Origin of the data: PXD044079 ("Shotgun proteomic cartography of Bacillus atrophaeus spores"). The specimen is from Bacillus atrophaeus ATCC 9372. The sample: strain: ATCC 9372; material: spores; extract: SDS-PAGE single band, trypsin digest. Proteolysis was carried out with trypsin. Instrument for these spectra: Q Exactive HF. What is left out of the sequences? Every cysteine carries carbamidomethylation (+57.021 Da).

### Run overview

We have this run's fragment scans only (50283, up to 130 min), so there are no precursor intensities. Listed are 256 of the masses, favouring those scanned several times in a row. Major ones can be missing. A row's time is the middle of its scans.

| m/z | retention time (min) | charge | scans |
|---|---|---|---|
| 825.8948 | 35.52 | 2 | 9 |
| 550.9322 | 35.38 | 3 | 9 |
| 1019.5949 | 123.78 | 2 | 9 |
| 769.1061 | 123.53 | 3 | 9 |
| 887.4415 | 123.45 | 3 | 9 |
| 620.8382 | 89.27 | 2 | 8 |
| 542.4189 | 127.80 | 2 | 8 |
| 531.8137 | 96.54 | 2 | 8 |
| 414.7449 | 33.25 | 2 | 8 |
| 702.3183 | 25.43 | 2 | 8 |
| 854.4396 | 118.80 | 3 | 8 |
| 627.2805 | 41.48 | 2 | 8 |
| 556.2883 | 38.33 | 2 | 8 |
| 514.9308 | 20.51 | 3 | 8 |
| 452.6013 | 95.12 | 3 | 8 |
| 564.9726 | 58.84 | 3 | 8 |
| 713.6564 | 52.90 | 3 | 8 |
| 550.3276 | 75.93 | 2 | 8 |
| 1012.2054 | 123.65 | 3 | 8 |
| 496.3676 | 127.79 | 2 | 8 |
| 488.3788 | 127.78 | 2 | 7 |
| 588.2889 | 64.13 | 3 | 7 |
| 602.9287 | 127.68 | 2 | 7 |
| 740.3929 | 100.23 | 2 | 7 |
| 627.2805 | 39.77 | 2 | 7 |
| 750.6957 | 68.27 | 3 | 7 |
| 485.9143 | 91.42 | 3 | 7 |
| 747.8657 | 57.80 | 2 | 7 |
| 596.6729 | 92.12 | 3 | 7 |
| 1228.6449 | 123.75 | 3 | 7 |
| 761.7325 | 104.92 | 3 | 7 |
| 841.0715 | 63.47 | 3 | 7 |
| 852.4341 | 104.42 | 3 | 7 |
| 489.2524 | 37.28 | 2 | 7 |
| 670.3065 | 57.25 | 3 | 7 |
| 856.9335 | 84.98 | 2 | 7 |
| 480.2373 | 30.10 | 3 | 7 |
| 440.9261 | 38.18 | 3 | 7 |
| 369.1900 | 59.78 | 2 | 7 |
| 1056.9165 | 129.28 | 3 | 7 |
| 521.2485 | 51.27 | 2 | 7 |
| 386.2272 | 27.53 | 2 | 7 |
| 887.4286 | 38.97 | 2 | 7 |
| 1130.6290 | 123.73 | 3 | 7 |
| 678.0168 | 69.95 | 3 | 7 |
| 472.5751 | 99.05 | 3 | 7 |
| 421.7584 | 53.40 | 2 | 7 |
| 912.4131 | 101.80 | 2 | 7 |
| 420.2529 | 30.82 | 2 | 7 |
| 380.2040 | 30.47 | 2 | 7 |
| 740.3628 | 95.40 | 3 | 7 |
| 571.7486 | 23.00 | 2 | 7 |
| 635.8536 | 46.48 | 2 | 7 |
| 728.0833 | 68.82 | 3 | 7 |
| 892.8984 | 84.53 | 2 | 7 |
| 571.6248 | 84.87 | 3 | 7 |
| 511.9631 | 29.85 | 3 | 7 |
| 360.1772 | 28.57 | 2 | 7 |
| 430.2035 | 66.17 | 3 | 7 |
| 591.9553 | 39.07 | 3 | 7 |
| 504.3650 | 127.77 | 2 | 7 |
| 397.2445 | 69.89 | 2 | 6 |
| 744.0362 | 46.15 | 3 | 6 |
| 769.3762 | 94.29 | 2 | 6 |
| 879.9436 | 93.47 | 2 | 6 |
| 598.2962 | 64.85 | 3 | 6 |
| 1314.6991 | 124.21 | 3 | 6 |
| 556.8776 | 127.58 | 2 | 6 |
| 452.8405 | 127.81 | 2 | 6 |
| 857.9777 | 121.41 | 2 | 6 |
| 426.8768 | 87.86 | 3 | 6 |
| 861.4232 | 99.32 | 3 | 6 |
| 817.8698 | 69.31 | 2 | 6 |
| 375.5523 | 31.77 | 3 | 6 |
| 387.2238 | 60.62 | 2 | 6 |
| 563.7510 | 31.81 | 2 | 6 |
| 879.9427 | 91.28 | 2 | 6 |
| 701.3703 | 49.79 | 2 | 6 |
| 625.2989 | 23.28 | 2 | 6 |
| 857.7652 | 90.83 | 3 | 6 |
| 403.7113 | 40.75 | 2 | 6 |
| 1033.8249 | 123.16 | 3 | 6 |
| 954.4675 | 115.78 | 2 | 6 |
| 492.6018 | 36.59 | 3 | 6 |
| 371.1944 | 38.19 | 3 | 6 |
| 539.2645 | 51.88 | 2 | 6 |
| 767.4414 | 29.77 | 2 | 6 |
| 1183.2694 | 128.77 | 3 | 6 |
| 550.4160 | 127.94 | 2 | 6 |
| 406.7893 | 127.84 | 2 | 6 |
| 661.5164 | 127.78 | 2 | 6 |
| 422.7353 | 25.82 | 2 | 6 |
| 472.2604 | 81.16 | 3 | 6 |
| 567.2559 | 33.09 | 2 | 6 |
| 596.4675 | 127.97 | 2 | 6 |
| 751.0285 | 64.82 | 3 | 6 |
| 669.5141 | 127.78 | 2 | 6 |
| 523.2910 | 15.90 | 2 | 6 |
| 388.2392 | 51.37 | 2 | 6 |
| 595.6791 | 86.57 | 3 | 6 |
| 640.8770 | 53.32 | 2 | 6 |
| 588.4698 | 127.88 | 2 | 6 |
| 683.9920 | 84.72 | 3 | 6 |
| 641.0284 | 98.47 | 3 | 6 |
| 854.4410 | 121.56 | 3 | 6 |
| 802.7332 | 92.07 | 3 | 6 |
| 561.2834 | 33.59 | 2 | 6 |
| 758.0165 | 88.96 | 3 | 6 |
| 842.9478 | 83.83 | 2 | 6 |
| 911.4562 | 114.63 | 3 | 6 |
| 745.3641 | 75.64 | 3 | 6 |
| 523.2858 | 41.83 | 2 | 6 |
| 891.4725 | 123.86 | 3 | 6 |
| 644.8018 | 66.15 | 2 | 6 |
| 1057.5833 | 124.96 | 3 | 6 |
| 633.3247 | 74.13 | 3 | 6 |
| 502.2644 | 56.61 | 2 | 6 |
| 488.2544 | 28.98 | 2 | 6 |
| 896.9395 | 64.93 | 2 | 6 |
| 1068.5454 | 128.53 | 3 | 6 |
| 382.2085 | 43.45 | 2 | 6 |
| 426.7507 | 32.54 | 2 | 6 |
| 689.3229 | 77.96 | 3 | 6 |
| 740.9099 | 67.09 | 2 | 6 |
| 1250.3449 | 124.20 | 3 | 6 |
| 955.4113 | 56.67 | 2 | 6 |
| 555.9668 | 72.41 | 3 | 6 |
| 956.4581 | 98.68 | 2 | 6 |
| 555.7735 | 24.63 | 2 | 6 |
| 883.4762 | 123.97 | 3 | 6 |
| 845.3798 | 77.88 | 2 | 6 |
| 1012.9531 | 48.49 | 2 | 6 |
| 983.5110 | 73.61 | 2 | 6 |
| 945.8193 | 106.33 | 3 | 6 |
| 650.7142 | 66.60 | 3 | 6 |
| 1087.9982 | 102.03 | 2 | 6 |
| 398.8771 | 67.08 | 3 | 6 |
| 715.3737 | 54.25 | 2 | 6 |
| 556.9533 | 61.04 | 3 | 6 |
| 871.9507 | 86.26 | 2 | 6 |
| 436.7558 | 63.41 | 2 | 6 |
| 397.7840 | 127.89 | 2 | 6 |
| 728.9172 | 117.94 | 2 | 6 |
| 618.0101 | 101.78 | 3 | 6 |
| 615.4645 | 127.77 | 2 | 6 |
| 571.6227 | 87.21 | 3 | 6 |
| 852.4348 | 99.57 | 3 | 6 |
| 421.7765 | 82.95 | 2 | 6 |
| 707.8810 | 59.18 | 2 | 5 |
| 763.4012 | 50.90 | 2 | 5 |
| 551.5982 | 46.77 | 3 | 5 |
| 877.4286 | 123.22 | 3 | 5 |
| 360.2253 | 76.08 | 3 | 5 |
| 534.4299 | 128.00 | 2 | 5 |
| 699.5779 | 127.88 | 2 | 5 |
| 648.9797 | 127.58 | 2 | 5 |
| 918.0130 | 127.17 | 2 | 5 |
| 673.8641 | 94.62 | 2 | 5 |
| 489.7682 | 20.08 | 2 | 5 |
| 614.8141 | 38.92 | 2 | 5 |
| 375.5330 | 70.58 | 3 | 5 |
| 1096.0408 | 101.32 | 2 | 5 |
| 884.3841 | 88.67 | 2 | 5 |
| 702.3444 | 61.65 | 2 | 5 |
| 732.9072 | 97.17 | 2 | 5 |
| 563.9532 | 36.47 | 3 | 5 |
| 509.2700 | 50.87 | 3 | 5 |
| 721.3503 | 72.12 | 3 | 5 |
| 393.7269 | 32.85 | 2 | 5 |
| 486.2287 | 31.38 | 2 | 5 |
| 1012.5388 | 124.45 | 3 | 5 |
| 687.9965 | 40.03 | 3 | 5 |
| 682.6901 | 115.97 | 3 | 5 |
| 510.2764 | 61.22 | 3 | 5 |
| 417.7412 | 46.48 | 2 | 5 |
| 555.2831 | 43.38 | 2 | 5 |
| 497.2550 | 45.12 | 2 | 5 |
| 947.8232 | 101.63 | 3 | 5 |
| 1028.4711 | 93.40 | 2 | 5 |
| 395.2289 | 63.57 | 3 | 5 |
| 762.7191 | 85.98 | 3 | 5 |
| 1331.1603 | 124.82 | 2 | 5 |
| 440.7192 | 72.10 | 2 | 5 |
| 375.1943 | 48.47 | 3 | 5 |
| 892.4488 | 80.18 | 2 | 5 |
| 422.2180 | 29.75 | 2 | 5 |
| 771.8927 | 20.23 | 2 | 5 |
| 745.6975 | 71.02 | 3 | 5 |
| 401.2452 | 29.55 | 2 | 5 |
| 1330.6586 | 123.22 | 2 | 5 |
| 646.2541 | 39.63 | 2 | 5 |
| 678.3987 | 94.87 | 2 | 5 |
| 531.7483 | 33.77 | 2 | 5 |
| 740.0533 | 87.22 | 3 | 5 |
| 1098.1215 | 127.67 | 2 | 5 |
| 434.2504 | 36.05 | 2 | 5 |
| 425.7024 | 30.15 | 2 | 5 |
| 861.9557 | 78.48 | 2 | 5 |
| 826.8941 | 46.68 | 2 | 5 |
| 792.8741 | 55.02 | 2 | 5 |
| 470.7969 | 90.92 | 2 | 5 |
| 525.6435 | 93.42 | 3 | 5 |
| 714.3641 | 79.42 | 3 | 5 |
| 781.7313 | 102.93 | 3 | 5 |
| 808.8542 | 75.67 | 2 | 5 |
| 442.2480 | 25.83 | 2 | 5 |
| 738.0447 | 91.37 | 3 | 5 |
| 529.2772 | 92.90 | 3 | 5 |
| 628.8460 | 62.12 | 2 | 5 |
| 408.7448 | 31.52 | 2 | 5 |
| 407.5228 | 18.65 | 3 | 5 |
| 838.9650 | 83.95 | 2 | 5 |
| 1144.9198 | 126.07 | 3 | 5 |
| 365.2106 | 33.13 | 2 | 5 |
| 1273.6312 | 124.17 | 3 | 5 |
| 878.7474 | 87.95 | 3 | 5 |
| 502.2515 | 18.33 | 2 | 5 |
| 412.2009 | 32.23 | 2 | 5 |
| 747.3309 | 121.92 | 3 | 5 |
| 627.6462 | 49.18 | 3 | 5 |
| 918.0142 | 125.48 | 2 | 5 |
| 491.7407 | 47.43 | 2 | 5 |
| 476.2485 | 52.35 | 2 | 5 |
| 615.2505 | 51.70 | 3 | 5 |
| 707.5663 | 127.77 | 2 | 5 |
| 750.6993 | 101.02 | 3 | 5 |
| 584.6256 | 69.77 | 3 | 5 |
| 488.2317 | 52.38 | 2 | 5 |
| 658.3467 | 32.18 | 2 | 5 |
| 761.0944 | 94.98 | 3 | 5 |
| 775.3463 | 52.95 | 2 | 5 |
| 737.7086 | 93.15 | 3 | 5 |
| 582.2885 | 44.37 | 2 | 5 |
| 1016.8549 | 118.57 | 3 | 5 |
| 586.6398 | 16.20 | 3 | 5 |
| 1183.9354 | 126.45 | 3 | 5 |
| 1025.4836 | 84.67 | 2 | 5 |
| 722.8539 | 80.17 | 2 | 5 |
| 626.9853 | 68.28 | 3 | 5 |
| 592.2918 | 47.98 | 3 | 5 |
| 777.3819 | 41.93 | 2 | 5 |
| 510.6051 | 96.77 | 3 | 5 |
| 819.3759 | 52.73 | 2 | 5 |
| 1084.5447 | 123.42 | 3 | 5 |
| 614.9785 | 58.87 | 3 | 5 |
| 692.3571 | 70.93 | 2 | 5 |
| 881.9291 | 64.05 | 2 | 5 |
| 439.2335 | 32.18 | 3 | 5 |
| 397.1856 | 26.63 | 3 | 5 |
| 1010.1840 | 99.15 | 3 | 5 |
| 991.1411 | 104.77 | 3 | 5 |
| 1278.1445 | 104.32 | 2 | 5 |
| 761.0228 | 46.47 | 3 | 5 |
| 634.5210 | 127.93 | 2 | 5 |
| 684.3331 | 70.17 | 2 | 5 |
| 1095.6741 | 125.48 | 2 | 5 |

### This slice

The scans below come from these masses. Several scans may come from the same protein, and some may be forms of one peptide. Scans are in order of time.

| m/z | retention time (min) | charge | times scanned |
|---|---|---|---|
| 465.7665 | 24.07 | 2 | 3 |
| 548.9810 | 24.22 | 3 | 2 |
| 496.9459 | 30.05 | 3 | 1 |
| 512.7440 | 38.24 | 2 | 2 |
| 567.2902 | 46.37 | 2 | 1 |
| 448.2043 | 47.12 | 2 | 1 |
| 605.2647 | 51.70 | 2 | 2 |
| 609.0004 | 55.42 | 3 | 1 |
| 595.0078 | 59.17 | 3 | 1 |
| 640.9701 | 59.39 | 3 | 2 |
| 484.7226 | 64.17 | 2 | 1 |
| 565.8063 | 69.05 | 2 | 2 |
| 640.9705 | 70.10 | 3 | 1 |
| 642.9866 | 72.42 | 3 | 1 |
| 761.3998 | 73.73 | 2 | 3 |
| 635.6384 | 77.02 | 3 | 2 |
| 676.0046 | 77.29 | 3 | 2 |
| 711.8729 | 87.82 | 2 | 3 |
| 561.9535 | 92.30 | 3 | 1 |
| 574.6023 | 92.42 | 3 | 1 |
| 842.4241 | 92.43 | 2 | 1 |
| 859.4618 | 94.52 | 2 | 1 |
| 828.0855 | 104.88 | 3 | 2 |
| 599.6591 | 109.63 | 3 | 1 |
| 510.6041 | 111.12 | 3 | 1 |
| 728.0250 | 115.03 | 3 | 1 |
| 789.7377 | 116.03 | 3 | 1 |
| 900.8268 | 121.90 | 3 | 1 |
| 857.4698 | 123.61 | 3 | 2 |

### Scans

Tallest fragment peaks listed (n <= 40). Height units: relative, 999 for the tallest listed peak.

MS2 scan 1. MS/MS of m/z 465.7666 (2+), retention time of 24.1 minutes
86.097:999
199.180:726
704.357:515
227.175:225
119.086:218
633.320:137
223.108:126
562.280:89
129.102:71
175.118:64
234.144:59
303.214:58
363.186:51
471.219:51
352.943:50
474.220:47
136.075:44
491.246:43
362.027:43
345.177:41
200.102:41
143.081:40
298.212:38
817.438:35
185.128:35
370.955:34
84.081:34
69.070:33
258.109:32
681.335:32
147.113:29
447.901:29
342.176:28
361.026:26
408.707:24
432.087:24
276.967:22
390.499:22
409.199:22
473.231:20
Assignments: {"86.10": "imm(L/I)", "199.18": "a2", "704.36": "y7", "227.18": "b2", "633.32": "y6", "562.28": "y5", "129.10": "y1-H2O", "234.14": "y2", "363.19": "y3", "474.22": "y4-NH3", "491.25": "y4", "345.18": "y3-H2O", "200.10": "internal AQ", "143.08": "internal AA", "298.21": "b3", "817.44": "y8", "185.13": "internal IA", "84.08": "imm(K-NH3)", "258.11": "internal QE", "147.11": "y1", "342.18": "internal AAAQ", "473.23": "y4-H2O"}
Interpretation: IIAAAQESK - 99%
Protein: Inner spore coat protein (BATR1942_13715, A0ABM5M0W4)

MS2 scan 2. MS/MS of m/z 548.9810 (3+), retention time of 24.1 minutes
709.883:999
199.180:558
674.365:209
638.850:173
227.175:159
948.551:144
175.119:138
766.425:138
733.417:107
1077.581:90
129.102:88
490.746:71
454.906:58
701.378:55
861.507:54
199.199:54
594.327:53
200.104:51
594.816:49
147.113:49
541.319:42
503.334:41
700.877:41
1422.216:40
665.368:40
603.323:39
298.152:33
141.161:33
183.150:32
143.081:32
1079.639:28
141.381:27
Compared with scan 1, the neutral mass is about 714.40 Da heavier. Shared peaks include scan 1's b2. Moved by the same mass: scan 1's y1 to 861.51 (y7 here), y2 to 948.55 (y8 here), y3 to 1077.58 (y9 here).
Assignments: {"709.88": "y13 2+", "199.18": "a2", "674.37": "y12 2+", "638.85": "y11 2+", "227.18": "b2", "948.55": "y8", "175.12": "y1", "766.43": "y14 2+", "733.42": "y6", "1077.58": "y9", "701.38": "y13-NH3 2+", "861.51": "y7", "594.33": "y10-H2O 2+", "200.10": "internal AQ", "594.82": "y10-NH3 2+", "503.33": "y4", "700.88": "y13-H2O 2+", "665.37": "y12-H2O 2+", "603.32": "y10 2+", "143.08": "internal AA"}
Interpretation: IIAAAQESKTETVKR - 99%
Protein: Inner spore coat protein (BATR1942_13715, A0ABM5M0W4)

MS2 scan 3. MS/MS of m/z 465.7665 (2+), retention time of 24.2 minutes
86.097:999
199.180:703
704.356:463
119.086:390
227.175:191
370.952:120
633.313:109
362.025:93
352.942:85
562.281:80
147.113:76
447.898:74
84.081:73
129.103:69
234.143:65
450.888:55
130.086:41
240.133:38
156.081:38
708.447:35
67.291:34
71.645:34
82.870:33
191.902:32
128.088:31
The same precursor as scan 1 and at about the same time. The peaks in common include scan 1's b2, y1, y2, y5, y6 and y7.
Assignments: {"86.10": "imm(L/I)", "199.18": "a2", "704.36": "y7", "227.18": "b2", "633.31": "y6", "562.28": "y5", "147.11": "y1", "84.08": "imm(K-NH3)", "129.10": "y1-H2O", "234.14": "y2", "130.09": "y1-NH3"}
Interpretation: IIAAAQESK - 99%
Protein: Inner spore coat protein (BATR1942_13715, A0ABM5M0W4)

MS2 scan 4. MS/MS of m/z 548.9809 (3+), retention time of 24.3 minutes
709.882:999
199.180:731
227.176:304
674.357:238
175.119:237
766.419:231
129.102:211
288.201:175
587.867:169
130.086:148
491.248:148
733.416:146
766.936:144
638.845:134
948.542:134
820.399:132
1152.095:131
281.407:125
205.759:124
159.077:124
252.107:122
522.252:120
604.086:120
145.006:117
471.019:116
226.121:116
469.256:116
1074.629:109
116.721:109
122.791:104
Same precursor as scan 2 and at about the same time. The peaks in common include scan 2's b2, y1, y6, y8, y11 2+, y12 2+, y13 2+ and y14 2+.
Assignments: {"709.88": "y13 2+", "199.18": "a2", "227.18": "b2", "674.36": "y12 2+", "175.12": "y1", "766.42": "y14 2+", "733.42": "y6", "638.85": "y11 2+", "948.54": "y8"}
Interpretation: IIAAAQESKTETVKR - 99%
Protein: Inner spore coat protein (BATR1942_13715, A0ABM5M0W4)

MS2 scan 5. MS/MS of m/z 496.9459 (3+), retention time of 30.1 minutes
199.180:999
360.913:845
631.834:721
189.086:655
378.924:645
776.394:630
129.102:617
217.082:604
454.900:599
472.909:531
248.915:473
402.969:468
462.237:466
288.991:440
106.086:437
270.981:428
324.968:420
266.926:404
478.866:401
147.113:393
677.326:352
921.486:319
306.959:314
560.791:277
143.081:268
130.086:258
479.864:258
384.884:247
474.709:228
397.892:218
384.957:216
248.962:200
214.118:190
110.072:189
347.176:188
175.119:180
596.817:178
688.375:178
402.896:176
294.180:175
Against scan 4, the neutral mass is about 156.11 Da lighter. Shifted by that mass, divided by the ion's charge: that scan's y11 2+ to 560.79 (y10 2+ here), y13 2+ to 631.83 (y12 2+ here), y14 2+ to 688.38 (y13 2+ here).
Assignments: {"199.18": "a2", "631.83": "y12 2+", "129.10": "y1-H2O", "147.11": "y1", "921.49": "y8", "560.79": "y10 2+", "130.09": "y1-NH3", "688.38": "y13 2+"}
Interpretation: IIAAAQESKTETVK - 85%; or another sequence or form - 15%
Protein: Inner spore coat protein (BATR1942_13715, A0ABM5M0W4)

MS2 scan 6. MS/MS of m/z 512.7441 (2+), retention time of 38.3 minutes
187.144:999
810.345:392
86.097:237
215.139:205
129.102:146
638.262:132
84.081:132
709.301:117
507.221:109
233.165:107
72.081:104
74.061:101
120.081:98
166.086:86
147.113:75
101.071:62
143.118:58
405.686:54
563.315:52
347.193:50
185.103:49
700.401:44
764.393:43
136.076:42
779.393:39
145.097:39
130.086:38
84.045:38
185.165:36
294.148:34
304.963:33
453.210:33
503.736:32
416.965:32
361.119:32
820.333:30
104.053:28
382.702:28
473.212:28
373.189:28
Assignments: {"187.14": "a2", "810.35": "y7", "86.10": "imm(L/I)", "215.14": "b2", "129.10": "y1-H2O", "638.26": "y5", "84.08": "imm(K-NH3)", "709.30": "y6", "507.22": "y4", "74.06": "a1", "147.11": "y1", "347.19": "y3", "130.09": "y1-NH3", "84.05": "imm(E-H2O)", "453.21": "y8-H2O 2+", "503.74": "p-H2O 2+", "361.12": "internal CAE", "104.05": "imm(M)"}
Interpretation: TLTAMCAEK - 99%
Protein: GTP cyclohydrolase 1 type 2 homolog (BATR1942_10895, A0ABM5LZ70)

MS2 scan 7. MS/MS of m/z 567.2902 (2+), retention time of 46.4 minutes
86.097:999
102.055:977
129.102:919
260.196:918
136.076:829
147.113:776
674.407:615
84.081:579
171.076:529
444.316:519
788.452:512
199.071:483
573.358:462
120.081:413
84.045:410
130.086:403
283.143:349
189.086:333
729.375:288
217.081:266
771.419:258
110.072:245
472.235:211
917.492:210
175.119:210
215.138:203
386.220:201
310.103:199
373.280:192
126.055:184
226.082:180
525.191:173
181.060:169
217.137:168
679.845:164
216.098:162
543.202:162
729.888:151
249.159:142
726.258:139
Assignments: {"86.10": "imm(L/I)", "102.06": "a1", "129.10": "y1-H2O", "260.20": "y2", "147.11": "y1", "674.41": "y6", "84.08": "imm(K-NH3)", "444.32": "y4", "788.45": "y7", "199.07": "b2-H2O", "573.36": "y5", "84.05": "imm(E-H2O)", "130.09": "y1-NH3", "189.09": "a2", "217.08": "b2", "771.42": "y7-NH3", "917.49": "y8", "386.22": "y7-NH3 2+", "373.28": "y3", "216.10": "internal NT", "543.20": "b5-H2O"}
Interpretation: ESENTEAILK - 99%
Protein: Membrane protease (BATR1942_00525, A0ABM5LTK1)

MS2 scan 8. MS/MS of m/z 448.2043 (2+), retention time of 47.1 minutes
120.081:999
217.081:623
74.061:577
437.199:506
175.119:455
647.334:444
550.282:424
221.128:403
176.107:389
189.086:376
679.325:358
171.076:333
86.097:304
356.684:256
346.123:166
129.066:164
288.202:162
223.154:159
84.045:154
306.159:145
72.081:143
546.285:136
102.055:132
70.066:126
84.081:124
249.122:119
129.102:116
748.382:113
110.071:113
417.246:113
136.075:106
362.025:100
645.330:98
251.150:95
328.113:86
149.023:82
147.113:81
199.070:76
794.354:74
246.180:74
Assignments: {"217.08": "b2", "74.06": "a1", "437.20": "y3", "175.12": "y1", "550.28": "y4", "189.09": "a2", "679.33": "y5", "86.10": "imm(L/I)", "346.12": "b3", "84.05": "imm(E-H2O)", "306.16": "y2", "102.06": "imm(E)", "328.11": "b3-H2O", "199.07": "b2-H2O", "794.35": "y6"}
Interpretation: TDEIMMR - 99%
Protein: Oligopeptide ABC transporter permease (BATR1942_03360, A0ABN3ZBQ8)
Further peaks fit a co-eluting peptide: FTTEELR [z=2] - b2 249.12, y2 288.20, y3 417.25, y4 546.29, y5 647.33, y6 748.38

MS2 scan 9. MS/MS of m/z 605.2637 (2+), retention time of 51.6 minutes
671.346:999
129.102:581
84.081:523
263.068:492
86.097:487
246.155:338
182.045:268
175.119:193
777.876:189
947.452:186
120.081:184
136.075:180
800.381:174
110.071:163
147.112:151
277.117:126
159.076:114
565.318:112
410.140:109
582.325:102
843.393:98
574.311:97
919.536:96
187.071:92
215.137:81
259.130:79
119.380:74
Assignments: {"671.35": "y7", "263.07": "b2", "246.16": "y2", "175.12": "y1", "947.45": "y9", "120.08": "imm(F)", "800.38": "y8", "277.12": "internal FE", "159.08": "internal AD-CO", "410.14": "b3", "187.07": "internal AD"}
Interpretation: DM[+15.9949]FEPAAADAR - 99%
Protein: Oligopeptide ABC transporter permease (BATR1942_03360, A0ABN3ZBQ8)

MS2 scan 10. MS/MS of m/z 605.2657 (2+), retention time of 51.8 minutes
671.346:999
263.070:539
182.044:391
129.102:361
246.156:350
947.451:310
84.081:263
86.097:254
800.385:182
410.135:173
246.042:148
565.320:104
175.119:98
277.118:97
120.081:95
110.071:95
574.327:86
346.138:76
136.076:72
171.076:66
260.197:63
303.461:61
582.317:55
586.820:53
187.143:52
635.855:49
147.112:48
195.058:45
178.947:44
The same precursor as scan 9 and at about the same time. Recurring here: scan 9's b2, b3, y1, y2, y7, y8 and y9.
Assignments: {"671.35": "y7", "263.07": "b2", "246.16": "y2", "947.45": "y9", "800.39": "y8", "410.14": "b3", "175.12": "y1", "277.12": "internal FE", "120.08": "imm(F)", "346.14": "b3-CH4SO"}
Interpretation: DM[+15.9949]FEPAAADAR - 99%
Protein: Oligopeptide ABC transporter permease (BATR1942_03360, A0ABN3ZBQ8)

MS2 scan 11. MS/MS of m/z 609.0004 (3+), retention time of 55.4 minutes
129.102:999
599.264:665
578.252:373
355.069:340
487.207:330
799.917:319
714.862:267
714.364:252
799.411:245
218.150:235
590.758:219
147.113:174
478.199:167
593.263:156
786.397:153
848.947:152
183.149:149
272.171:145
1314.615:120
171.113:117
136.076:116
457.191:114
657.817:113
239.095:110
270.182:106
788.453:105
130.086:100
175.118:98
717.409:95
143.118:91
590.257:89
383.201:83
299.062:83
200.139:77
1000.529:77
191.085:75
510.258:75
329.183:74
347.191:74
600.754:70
Assignments: {"129.10": "y1-H2O", "799.92": "y15 2+ 13C", "714.86": "y13 2+ 13C", "714.36": "y13 2+", "799.41": "y15 2+", "218.15": "y2", "147.11": "y1", "786.40": "y6", "848.95": "y16 2+", "1314.62": "y12", "136.08": "imm(Y)", "657.82": "y12 2+", "270.18": "internal VAV", "130.09": "y1-NH3", "200.14": "y2-H2O", "510.26": "y4", "329.18": "y3-H2O", "347.19": "y3"}
Interpretation: KVAVLGGDGNKYIYEAK - 99%
Protein: GTP cyclohydrolase 1 type 2 homolog (BATR1942_10895, A0ABM5LZ70)

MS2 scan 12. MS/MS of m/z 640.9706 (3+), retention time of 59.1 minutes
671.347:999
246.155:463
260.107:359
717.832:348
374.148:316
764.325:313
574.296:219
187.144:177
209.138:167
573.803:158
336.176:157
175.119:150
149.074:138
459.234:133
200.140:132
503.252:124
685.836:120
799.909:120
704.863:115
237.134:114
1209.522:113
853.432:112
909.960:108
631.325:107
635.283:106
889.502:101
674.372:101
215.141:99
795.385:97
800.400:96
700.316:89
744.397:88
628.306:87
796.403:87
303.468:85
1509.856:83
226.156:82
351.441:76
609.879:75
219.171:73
Relative to scan 10, this peptide measures about 711.37 Da heavier. Recurring here: scan 10's y1, y2, y7 and y8.
Assignments: {"671.35": "y7", "246.16": "y2", "260.11": "b2", "717.83": "y13 2+", "374.15": "b3", "764.33": "internal PKDM[+15.9949]FE", "574.30": "y6", "336.18": "y7 2+", "175.12": "y1", "503.25": "y5", "685.84": "y13-CH4SO 2+", "1209.52": "y11", "635.28": "p-NH3 3+", "800.40": "y8", "226.16": "internal PK"}
Interpretation: MQNIPKDM[+15.9949]FEPAAADAR - 99%
Protein: Oligopeptide ABC transporter permease (BATR1942_03360, A0ABN3ZBQ8)

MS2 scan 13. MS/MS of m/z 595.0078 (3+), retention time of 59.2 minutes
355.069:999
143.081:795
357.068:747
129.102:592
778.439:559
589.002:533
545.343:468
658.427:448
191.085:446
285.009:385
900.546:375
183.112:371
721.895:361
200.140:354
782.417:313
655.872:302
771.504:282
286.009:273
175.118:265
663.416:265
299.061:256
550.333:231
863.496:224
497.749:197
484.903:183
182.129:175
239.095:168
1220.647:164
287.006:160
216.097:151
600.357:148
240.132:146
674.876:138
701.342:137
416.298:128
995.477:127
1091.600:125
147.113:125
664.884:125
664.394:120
Assignments: {"778.44": "y13 2+", "589.00": "p-H2O 3+", "545.34": "y4", "658.43": "y5", "900.55": "y7", "721.90": "y12 2+", "200.14": "a2", "655.87": "y11-NH3 2+", "771.50": "y6", "175.12": "y1", "497.75": "b9-H2O 2+", "1220.65": "b11-H2O", "600.36": "y10 2+", "416.30": "y3", "995.48": "b9-NH3", "664.39": "y11 2+"}
Interpretation: QVLDQNGKEILEIKR - 99%
Protein: Transcriptional regulator CtsR (BATR1942_19025, A0ABN3ZL18)

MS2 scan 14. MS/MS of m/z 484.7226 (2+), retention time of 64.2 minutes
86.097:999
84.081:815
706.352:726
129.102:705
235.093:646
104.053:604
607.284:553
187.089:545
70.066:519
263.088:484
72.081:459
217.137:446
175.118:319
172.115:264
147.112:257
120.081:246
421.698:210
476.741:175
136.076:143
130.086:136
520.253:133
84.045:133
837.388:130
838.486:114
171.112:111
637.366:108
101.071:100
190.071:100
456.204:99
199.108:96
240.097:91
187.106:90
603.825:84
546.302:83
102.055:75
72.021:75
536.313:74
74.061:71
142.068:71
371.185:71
Assignments: {"706.35": "y6", "235.09": "a2", "104.05": "imm(M)", "607.28": "y5", "263.09": "b2", "72.08": "imm(V)", "175.12": "y1", "520.25": "y4", "837.39": "y7"}
Interpretation: MMVSVMDR - 99%
Protein: Transcriptional regulator CtsR (BATR1942_19025, A0ABN3ZL18)

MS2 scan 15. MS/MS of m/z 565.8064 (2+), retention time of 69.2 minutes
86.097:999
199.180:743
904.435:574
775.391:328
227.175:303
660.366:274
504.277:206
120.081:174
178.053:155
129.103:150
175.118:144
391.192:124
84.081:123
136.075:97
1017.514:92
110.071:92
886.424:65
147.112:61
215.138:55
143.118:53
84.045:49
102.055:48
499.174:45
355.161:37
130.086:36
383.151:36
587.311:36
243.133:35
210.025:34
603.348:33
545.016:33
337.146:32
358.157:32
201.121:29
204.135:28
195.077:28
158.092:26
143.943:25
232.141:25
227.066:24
Assignments: {"86.10": "imm(L/I)", "199.18": "a2", "904.44": "y8", "775.39": "y7", "227.18": "b2", "660.37": "y6", "504.28": "y4", "175.12": "y1", "391.19": "y3", "1017.51": "y9", "886.42": "y8-H2O", "215.14": "internal LE-CO", "84.05": "imm(E-H2O)", "102.06": "imm(E)", "243.13": "internal LE", "603.35": "y5", "358.16": "internal LED", "201.12": "internal IS", "158.09": "y1-NH3"}
Interpretation: LLEDGVISER - 99%
Protein: Transcriptional regulator CtsR (BATR1942_19025, A0ABN3ZL18)

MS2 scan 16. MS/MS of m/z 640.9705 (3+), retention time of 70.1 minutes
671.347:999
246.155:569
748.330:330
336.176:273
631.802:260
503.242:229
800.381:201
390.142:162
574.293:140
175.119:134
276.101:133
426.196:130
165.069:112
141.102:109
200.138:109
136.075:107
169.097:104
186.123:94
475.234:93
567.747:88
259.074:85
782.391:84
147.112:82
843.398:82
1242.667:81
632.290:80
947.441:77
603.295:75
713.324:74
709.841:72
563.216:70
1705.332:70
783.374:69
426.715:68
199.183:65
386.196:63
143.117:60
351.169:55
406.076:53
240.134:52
Same precursor as scan 12, but 11 min later. A modification may sit on another residue here, which would move the fragments between the two sites. Shared peaks include scan 12's y1, y2, y6, y7, y7 2+ and y8.
Assignments: {"671.35": "y7", "246.16": "y2", "748.33": "internal PKDMFE", "336.18": "y7 2+", "800.38": "y8", "390.14": "b3", "574.29": "y6", "175.12": "y1", "276.10": "b2", "426.20": "internal PAAAD", "141.10": "internal PA-CO", "169.10": "internal PA", "259.07": "b2-NH3", "843.40": "b7", "709.84": "y13 2+", "240.13": "internal PAA"}
Interpretation: M[+15.9949]QNIPKDMFEPAAADAR - 99%
Protein: Oligopeptide ABC transporter permease (BATR1942_03360, A0ABN3ZBQ8)

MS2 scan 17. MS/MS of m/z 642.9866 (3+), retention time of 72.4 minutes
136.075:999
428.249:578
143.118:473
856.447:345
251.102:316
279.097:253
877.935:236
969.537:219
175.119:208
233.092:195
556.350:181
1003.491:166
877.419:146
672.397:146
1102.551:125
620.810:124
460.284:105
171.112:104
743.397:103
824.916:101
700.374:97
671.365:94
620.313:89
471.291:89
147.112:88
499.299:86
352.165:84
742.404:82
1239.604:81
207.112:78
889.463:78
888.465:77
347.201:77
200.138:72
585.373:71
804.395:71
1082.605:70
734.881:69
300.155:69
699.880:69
Assignments: {"136.08": "imm(Y)", "428.25": "y4", "856.45": "y8", "251.10": "a2", "279.10": "b2", "969.54": "y9", "556.35": "y5", "743.40": "y14 2+", "824.92": "y15 2+", "671.37": "y6", "147.11": "y1", "742.40": "y7", "1082.61": "y10", "734.88": "y14-NH3 2+", "699.88": "y13 2+"}
Interpretation: YDYSTTNLLNADKPPSK - 99%
Protein: Oligopeptide ABC transporter permease (BATR1942_03360, A0ABN3ZBQ8)
Further peaks fit a co-eluting peptide: GITGENLHVDSGFHITAR [z=3] - b2 171.11, y1 175.12, y3 347.20, y4 460.28, y8 888.47, y9 1003.49

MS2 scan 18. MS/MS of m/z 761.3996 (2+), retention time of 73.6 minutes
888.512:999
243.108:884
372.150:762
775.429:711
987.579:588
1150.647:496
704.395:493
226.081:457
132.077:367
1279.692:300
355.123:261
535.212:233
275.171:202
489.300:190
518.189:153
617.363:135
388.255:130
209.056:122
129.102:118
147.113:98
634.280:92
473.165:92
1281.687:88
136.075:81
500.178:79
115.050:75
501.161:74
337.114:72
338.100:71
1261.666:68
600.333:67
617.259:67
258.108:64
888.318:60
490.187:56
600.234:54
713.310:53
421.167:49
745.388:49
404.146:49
Assignments: {"888.51": "y9", "243.11": "b2", "372.15": "b3", "775.43": "y8", "987.58": "y10", "1150.65": "y11", "704.40": "y7", "226.08": "b2-NH3", "1279.69": "y12", "355.12": "b3-NH3", "535.21": "b4", "275.17": "y3", "489.30": "y5", "518.19": "b4-NH3", "617.36": "y6", "388.26": "y4", "129.10": "y1-H2O", "147.11": "y1", "634.28": "b5", "136.08": "imm(Y)", "1261.67": "y12-H2O", "600.33": "y6-NH3", "617.26": "b5-NH3", "258.11": "internal QE"}
Interpretation: NQEYVLASQTLGAK - 99%
Protein: Oligopeptide ABC transporter permease (BATR1942_03360, A0ABN3ZBQ8)

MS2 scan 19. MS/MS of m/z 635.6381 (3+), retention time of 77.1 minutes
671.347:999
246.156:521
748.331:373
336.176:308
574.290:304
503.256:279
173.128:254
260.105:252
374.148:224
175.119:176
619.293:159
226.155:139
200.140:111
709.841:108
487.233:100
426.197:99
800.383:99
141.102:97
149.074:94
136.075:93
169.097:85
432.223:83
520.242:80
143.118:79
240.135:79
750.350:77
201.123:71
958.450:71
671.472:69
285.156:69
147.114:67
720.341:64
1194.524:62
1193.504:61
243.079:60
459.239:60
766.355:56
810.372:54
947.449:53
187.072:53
Against scan 16, this peptide measures about 16.00 Da lighter. The peaks in common include that scan's y1, y2, y6, y7, y7 2+, y8 and y13 2+. Shifted by that mass: scan 16's b2 to 260.11, b3 to 374.15.
Assignments: {"671.35": "y7", "246.16": "y2", "748.33": "internal PKDMFE", "336.18": "y7 2+", "574.29": "y6", "503.26": "y5", "260.11": "b2", "374.15": "b3", "175.12": "y1", "619.29": "internal PKDMF", "226.16": "internal PK", "709.84": "y13 2+", "487.23": "b4", "426.20": "internal PAAAD", "800.38": "y8", "141.10": "internal PA-CO", "169.10": "internal PA", "432.22": "y4", "240.14": "internal PAA", "958.45": "b8", "1193.50": "y11", "243.08": "b2-NH3", "459.24": "a4", "810.37": "b7-NH3", "947.45": "y9", "187.07": "internal AD"}
Interpretation: MQNIPKDMFEPAAADAR - 99%
Protein: Oligopeptide ABC transporter permease (BATR1942_03360, A0ABN3ZBQ8)

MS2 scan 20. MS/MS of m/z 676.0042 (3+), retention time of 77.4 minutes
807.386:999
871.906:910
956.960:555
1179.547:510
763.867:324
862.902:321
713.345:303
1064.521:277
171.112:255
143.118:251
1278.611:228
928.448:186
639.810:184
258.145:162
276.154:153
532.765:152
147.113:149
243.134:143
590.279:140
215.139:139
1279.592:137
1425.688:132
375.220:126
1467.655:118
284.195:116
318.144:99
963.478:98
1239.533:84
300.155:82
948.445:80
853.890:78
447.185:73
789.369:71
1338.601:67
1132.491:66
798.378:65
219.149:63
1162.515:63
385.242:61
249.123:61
Assignments: {"807.39": "y14 2+", "871.91": "y15 2+", "956.96": "y17 2+", "1179.55": "y10", "763.87": "y13 2+", "862.90": "y15-H2O 2+", "713.35": "y12 2+", "1064.52": "y9", "171.11": "b2", "143.12": "a2", "1278.61": "y11", "928.45": "y16 2+", "639.81": "y11 2+", "258.15": "y2-H2O", "276.15": "y2", "532.77": "y9 2+", "147.11": "y1", "243.13": "internal IE", "590.28": "y10 2+", "215.14": "internal IE-CO", "1425.69": "y12", "375.22": "y3", "284.20": "b3", "963.48": "y8", "300.16": "internal GIE", "948.45": "y17-NH3 2+", "798.38": "y14-H2O 2+", "1162.52": "y10-NH3", "249.12": "internal TF"}
Interpretation: LGIESTFVDTSSREEVEK - 99%
Protein: Cystathionine beta-lyase (BATR1942_11340, A0ABN3ZB38)

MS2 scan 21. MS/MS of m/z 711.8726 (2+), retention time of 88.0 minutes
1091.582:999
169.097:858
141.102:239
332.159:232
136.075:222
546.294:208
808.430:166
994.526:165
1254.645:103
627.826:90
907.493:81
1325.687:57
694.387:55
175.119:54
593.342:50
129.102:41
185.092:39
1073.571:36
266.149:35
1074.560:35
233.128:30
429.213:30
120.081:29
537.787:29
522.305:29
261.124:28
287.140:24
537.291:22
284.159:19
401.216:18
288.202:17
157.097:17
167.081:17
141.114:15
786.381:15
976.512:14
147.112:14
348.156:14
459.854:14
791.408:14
Assignments: {"1091.58": "y10", "169.10": "b2", "141.10": "a2", "332.16": "b3", "136.08": "imm(Y)", "546.29": "y10 2+", "808.43": "y7", "994.53": "y9", "1254.65": "y11", "627.83": "y11 2+", "907.49": "y8", "1325.69": "y12", "694.39": "y6", "175.12": "y1", "593.34": "y5", "185.09": "internal PS", "1073.57": "y10-H2O", "266.15": "internal PSV-H2O", "1074.56": "y10-NH3", "233.13": "internal YP-CO", "429.21": "b4", "120.08": "imm(F)", "537.79": "y10-NH3 2+", "522.31": "y4", "261.12": "internal YP", "537.29": "y10-H2O 2+", "284.16": "internal PSV", "401.22": "a4", "288.20": "y2", "157.10": "internal PS-CO", "167.08": "internal PS-H2O", "976.51": "y9-H2O", "348.16": "internal YPS", "791.41": "y7-NH3"}
Interpretation: PAYPSVNTASFIR - 99%
Protein: Inner spore coat protein (BATR1942_13715, A0ABM5M0W4)

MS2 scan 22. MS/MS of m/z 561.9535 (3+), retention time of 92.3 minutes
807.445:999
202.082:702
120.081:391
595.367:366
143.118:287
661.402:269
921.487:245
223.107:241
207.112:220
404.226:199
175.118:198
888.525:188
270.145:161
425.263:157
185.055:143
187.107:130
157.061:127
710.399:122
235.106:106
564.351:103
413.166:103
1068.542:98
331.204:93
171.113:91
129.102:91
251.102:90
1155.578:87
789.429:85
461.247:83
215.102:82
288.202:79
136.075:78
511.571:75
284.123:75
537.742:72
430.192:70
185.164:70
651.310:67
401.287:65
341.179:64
Assignments: {"807.45": "y7", "202.08": "b2", "120.08": "imm(F)", "595.37": "y5", "143.12": "internal GI-CO", "921.49": "y8", "207.11": "internal SF-CO", "404.23": "y7 2+", "175.12": "y1", "425.26": "y3", "185.06": "b2-NH3", "187.11": "internal VS", "235.11": "internal SF", "413.17": "b4-NH3", "171.11": "internal GI", "1155.58": "y10", "789.43": "y7-H2O", "461.25": "y8 2+", "215.10": "internal DV", "288.20": "y2", "430.19": "b4"}
Interpretation: SNLDVSFNPDGIHIR - 99%
Protein: Inner spore coat protein (BATR1942_13715, A0ABM5M0W4)

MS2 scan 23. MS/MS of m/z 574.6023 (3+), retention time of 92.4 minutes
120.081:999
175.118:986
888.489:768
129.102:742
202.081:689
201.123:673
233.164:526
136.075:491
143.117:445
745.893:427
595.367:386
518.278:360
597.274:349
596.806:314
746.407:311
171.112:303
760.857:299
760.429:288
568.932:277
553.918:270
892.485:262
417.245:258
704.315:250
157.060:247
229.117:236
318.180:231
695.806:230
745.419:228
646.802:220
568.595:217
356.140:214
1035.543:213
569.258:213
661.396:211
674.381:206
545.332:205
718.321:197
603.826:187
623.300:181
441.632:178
Assignments: {"120.08": "imm(F)", "175.12": "y1", "202.08": "b2", "595.37": "y5", "597.27": "y10 2+", "760.86": "y13 2+", "568.93": "p-H2O 3+ 13C", "704.32": "y12 2+", "695.81": "y12-NH3 2+", "646.80": "y11 2+", "568.60": "p-H2O 3+"}
Interpretation: SNLDVSFNPDGIHIR + a calcium ion in place of two protons (+37.947 Da) (site open) - 40%; or another sequence or form - 60%
Protein: Inner spore coat protein (BATR1942_13715, A0ABM5M0W4), if the peptide is right

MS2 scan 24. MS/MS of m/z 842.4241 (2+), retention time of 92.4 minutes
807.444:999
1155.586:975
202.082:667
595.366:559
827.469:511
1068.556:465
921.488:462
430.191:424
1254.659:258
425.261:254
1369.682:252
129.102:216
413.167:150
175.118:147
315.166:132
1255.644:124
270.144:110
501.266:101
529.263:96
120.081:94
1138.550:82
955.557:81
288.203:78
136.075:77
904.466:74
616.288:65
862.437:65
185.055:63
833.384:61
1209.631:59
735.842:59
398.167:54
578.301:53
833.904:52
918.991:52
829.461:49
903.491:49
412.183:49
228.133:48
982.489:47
The same neutral mass as scan 22, at another charge and at about the same time. The peaks in common include that scan's b4, y1, y2, y3, y5, y7, y8 and y10.
Assignments: {"807.44": "y7", "1155.59": "y10", "202.08": "b2", "595.37": "y5", "1068.56": "y9", "921.49": "y8", "430.19": "b4", "1254.66": "y11", "425.26": "y3", "1369.68": "y12", "413.17": "b4-NH3", "175.12": "y1", "315.17": "b3", "501.27": "a5", "529.26": "b5", "120.08": "imm(F)", "288.20": "y2", "904.47": "y8-NH3", "616.29": "b6", "185.06": "b2-NH3", "578.30": "y10 2+", "833.90": "p-NH3 2+", "412.18": "b4-H2O", "228.13": "internal NL"}
Interpretation: SNLDVSFNPDGIHIR - 99%
Protein: Inner spore coat protein (BATR1942_13715, A0ABM5M0W4)

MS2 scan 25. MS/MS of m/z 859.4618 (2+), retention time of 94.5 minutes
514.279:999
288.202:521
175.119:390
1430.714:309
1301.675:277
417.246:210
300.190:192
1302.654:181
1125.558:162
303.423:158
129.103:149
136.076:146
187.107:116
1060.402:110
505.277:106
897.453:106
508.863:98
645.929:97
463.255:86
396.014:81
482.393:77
Assignments: {"514.28": "y8 2+", "288.20": "y2", "175.12": "y1", "1430.71": "b12", "1301.68": "b11", "417.25": "y3", "300.19": "b3", "1125.56": "y9-NH3", "136.08": "imm(Y)", "187.11": "b2", "505.28": "y8-H2O 2+", "897.45": "y7-NH3", "463.26": "b4"}
Interpretation: SVLYIDLPERDELR - 99%
Protein: Transcriptional regulator CtsR (BATR1942_19025, A0ABN3ZL18)

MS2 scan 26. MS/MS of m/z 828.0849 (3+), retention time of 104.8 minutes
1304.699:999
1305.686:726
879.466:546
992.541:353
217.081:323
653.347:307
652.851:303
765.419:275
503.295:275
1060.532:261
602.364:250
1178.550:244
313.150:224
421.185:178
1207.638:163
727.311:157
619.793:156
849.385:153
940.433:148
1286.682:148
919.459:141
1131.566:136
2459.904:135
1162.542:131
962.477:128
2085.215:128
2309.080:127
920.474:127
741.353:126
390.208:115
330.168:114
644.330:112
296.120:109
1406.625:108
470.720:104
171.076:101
Assignments: {"1304.70": "y11", "879.47": "y7", "992.54": "y8", "217.08": "b2", "653.35": "y11 2+ 13C", "652.85": "y11 2+", "765.42": "y6", "503.30": "y4", "602.36": "y5", "1178.55": "b10", "313.15": "internal PSQ", "1207.64": "y10", "1286.68": "y11-H2O", "919.46": "b8", "390.21": "y3", "330.17": "b3", "644.33": "b6"}
Interpretation: SEIADKFQCVPSQINYVINTR - 99%
Protein: Transcriptional regulator CtsR (BATR1942_19025, A0ABN3ZL18)

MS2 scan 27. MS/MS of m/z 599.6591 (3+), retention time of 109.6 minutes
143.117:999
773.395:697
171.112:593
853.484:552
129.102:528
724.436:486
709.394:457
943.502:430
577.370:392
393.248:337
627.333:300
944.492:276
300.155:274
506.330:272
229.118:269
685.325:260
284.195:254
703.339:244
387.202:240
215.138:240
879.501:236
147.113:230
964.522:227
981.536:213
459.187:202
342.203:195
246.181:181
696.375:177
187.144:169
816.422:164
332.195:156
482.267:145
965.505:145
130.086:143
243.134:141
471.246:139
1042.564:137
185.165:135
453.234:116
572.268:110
Assignments: {"853.48": "y7", "129.10": "y1-H2O", "724.44": "y6", "577.37": "y5", "393.25": "y3", "944.49": "b8", "506.33": "y4", "685.33": "b6-H2O", "703.34": "b6", "147.11": "y1", "964.52": "y8-NH3", "981.54": "y8", "246.18": "y2", "816.42": "b7", "332.20": "internal FAL", "482.27": "y8-H2O 2+", "130.09": "y1-NH3"}
Interpretation: LKDNMTLQEFALFVK - 99%
Protein: GTP cyclohydrolase 1 type 2 homolog (BATR1942_10895, A0ABM5LZ70)
Further peaks fit a co-eluting peptide: AVELLDLVGIPM[+15.9949]PEKR [z=3] - b2 171.11, b3 300.16, y6 773.40, y8 943.50, y9 1042.56

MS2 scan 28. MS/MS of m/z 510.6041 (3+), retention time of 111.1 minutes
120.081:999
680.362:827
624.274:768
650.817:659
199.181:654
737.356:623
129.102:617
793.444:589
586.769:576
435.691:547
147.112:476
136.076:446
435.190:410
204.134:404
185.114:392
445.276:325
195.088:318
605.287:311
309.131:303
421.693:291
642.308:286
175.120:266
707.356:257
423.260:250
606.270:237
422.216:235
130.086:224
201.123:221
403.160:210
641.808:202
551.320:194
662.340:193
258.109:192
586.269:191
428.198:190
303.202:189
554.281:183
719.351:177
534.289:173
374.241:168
Assignments: {"680.36": "y5", "624.27": "b6", "737.36": "b7", "129.10": "y1-H2O", "793.44": "y6", "147.11": "y1", "136.08": "imm(Y)", "195.09": "b2", "309.13": "b3", "423.26": "y3", "606.27": "b6-H2O", "422.22": "b4", "130.09": "y1-NH3", "201.12": "internal IS", "551.32": "y4", "258.11": "internal EQ", "554.28": "b10 2+", "719.35": "b7-H2O", "534.29": "y4-NH3"}
Interpretation: GHNISDIIEQYLK - 99%
Protein: Transcriptional regulator CtsR (BATR1942_19025, A0ABN3ZL18)

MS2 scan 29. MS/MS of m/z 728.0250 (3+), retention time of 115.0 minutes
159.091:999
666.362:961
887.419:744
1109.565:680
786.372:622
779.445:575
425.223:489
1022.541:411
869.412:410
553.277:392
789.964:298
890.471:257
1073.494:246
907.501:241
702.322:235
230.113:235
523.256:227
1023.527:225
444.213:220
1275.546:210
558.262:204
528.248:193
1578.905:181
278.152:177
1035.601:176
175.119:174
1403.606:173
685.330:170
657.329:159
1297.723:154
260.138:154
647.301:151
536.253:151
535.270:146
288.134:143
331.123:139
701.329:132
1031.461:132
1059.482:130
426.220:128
Assignments: none made
Interpretation: none found

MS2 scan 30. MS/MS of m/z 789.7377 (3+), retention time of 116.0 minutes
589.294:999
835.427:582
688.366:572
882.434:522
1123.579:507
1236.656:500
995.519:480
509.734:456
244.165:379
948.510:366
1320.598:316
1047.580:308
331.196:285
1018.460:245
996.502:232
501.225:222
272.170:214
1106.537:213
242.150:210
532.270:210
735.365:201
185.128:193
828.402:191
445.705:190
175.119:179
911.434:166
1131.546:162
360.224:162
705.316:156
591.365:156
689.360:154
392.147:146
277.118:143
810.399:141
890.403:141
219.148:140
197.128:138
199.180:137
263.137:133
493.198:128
Assignments: {"589.29": "y5-NH3", "882.43": "y7", "1123.58": "y9", "1236.66": "y10", "995.52": "y8", "509.73": "b9 2+", "244.17": "y2", "331.20": "y3", "1018.46": "b9", "501.23": "b9-NH3 2+", "242.15": "internal QI", "735.37": "y6", "445.71": "b8 2+", "1131.55": "b10", "705.32": "b6", "277.12": "internal FE", "890.40": "b8"}
Interpretation: M[+15.9949]DKTVNGQQIIQLFEQFSPK - 99%
Protein: GTP cyclohydrolase 1 type 2 homolog (BATR1942_10895, A0ABM5LZ70)
Further peaks fit a co-eluting peptide: LAAEAGDTVTFEDVLFVGGDNVK [z=3] - b2 185.13, y3 360.22, y5 532.27, y7 688.37, y8 835.43, y9 948.51, y10 1047.58, b13 1320.60

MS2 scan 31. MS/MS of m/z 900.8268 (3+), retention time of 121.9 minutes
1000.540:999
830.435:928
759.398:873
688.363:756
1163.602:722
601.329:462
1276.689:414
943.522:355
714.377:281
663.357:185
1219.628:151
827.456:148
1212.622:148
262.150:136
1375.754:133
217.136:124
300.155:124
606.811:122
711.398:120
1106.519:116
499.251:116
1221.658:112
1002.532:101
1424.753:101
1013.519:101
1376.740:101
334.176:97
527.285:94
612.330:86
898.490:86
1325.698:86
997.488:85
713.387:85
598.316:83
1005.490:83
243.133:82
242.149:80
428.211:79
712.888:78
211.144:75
Assignments: {"1000.54": "y10", "830.44": "y8", "759.40": "y7", "688.36": "y6", "1163.60": "y11", "601.33": "y5", "1276.69": "y12", "943.52": "y9", "714.38": "b8", "663.36": "b14 2+", "827.46": "b9", "1212.62": "b13", "262.15": "y2", "1375.75": "y13", "300.16": "internal LAD", "606.81": "b13 2+", "1424.75": "b15", "1013.52": "b11", "334.18": "internal IYG", "898.49": "b10", "1325.70": "b14", "713.39": "b15 2+ 13C", "243.13": "internal EL", "242.15": "internal QL", "428.21": "internal DAQL", "712.89": "b15 2+"}
Interpretation: SAKDAAGLLADAQLVIYGIAASPELSR - 99%
Protein: Inner spore coat protein (BATR1942_13715, A0ABM5M0W4)

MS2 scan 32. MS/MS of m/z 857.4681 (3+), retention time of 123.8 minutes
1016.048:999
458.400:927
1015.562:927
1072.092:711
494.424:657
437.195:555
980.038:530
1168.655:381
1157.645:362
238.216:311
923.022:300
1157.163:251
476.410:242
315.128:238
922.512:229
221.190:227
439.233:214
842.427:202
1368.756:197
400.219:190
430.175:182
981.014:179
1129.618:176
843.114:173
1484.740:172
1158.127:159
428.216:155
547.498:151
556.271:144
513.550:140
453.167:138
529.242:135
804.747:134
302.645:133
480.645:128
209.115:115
Assignments: {"1015.56": "y19 2+", "1072.09": "y20 2+", "980.04": "y18 2+", "1157.16": "y22 2+", "315.13": "b4", "922.51": "y17 2+", "400.22": "a5", "428.22": "b5"}
Interpretation: DAAGLLADAQLVIYGIAASPELSRR - 90%
Protein: Inner spore coat protein (BATR1942_13715, A0ABM5M0W4)

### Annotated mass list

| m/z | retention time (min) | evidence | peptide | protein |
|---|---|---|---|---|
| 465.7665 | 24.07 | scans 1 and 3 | IIAAAQESK | Inner spore coat protein (A0ABM5M0W4) |
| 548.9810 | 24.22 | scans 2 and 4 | IIAAAQESKTETVKR | Inner spore coat protein (A0ABM5M0W4) |
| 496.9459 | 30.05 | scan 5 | IIAAAQESKTETVK | Inner spore coat protein (A0ABM5M0W4) |
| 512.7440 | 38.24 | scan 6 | TLTAMCAEK | GTP cyclohydrolase 1 type 2 homolog (A0ABM5LZ70) |
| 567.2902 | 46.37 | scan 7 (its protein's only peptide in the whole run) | ESENTEAILK | Membrane protease (A0ABM5LTK1) (rests on one peptide) |
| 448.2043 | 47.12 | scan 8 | TDEIMMR | Oligopeptide ABC transporter permease (A0ABN3ZBQ8) |
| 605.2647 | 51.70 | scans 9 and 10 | DM[+15.9949]FEPAAADAR | Oligopeptide ABC transporter permease (A0ABN3ZBQ8) |
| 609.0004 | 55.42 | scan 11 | KVAVLGGDGNKYIYEAK | GTP cyclohydrolase 1 type 2 homolog (A0ABM5LZ70) |
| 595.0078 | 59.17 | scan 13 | QVLDQNGKEILEIKR | Transcriptional regulator CtsR (A0ABN3ZL18) |
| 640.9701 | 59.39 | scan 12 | MQNIPKDM[+15.9949]FEPAAADAR | Oligopeptide ABC transporter permease (A0ABN3ZBQ8) |
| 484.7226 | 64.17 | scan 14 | MMVSVMDR | Transcriptional regulator CtsR (A0ABN3ZL18) |
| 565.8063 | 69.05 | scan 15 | LLEDGVISER | Transcriptional regulator CtsR (A0ABN3ZL18) |
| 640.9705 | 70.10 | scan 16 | M[+15.9949]QNIPKDMFEPAAADAR | Oligopeptide ABC transporter permease (A0ABN3ZBQ8) |
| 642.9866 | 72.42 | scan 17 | YDYSTTNLLNADKPPSK | Oligopeptide ABC transporter permease (A0ABN3ZBQ8) |
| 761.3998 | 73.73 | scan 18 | NQEYVLASQTLGAK | Oligopeptide ABC transporter permease (A0ABN3ZBQ8) |
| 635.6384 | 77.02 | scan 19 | MQNIPKDMFEPAAADAR | Oligopeptide ABC transporter permease (A0ABN3ZBQ8) |
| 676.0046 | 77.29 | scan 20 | LGIESTFVDTSSREEVEK | Cystathionine beta-lyase (A0ABN3ZB38) |
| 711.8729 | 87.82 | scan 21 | PAYPSVNTASFIR | Inner spore coat protein (A0ABM5M0W4) |
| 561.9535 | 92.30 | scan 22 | SNLDVSFNPDGIHIR | Inner spore coat protein (A0ABM5M0W4) |
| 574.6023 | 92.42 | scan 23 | SNLDVSFNPDGIHIR and a calcium ion in place of two protons (+37.947 Da), position not fixed by the fragments (only a guess) | Inner spore coat protein (A0ABM5M0W4), if the peptide is right |
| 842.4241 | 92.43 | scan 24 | SNLDVSFNPDGIHIR | Inner spore coat protein (A0ABM5M0W4) |
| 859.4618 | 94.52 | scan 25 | SVLYIDLPERDELR | Transcriptional regulator CtsR (A0ABN3ZL18) |
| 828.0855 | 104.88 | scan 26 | SEIADKFQCVPSQINYVINTR | Transcriptional regulator CtsR (A0ABN3ZL18) |
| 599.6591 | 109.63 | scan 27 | LKDNMTLQEFALFVK | GTP cyclohydrolase 1 type 2 homolog (A0ABM5LZ70) |
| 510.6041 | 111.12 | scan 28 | GHNISDIIEQYLK | Transcriptional regulator CtsR (A0ABN3ZL18) |
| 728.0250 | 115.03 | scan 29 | unknown | - |
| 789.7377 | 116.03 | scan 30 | M[+15.9949]DKTVNGQQIIQLFEQFSPK | GTP cyclohydrolase 1 type 2 homolog (A0ABM5LZ70) |
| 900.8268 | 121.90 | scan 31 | SAKDAAGLLADAQLVIYGIAASPELSR | Inner spore coat protein (A0ABM5M0W4) |
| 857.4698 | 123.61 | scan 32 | DAAGLLADAQLVIYGIAASPELSRR | Inner spore coat protein (A0ABM5M0W4) |

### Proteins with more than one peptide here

- Scans 1, 2, 3, 4, 5, 21, 22, 24, 31 and 32: 7 peptides of Inner spore coat protein (BATR1942_13715, A0ABM5M0W4). These scans cover residues 26-81 and 90-104 of its 119 residues. Scan 23 may belong here too.
- Scans 6, 11, 27 and 30: 4 peptides of GTP cyclohydrolase 1 type 2 homolog (BATR1942_10895, A0ABM5LZ70). These scans cover residues 1-20, 251-265, 285-301 and 346-354 of its 373 residues.
- Scans 8, 9, 10, 12, 16, 17, 18 and 19: 5 peptides of Oligopeptide ABC transporter permease (BATR1942_03360, A0ABN3ZBQ8). These scans cover residues 1-17, 66-82, 135-141 and 194-207 of its 305 residues.
- Scans 13, 14, 15, 25, 26 and 28: 6 peptides of Transcriptional regulator CtsR (BATR1942_19025, A0ABN3ZL18). These scans cover residues 2-50, 106-115 and 119-140 of its 154 residues.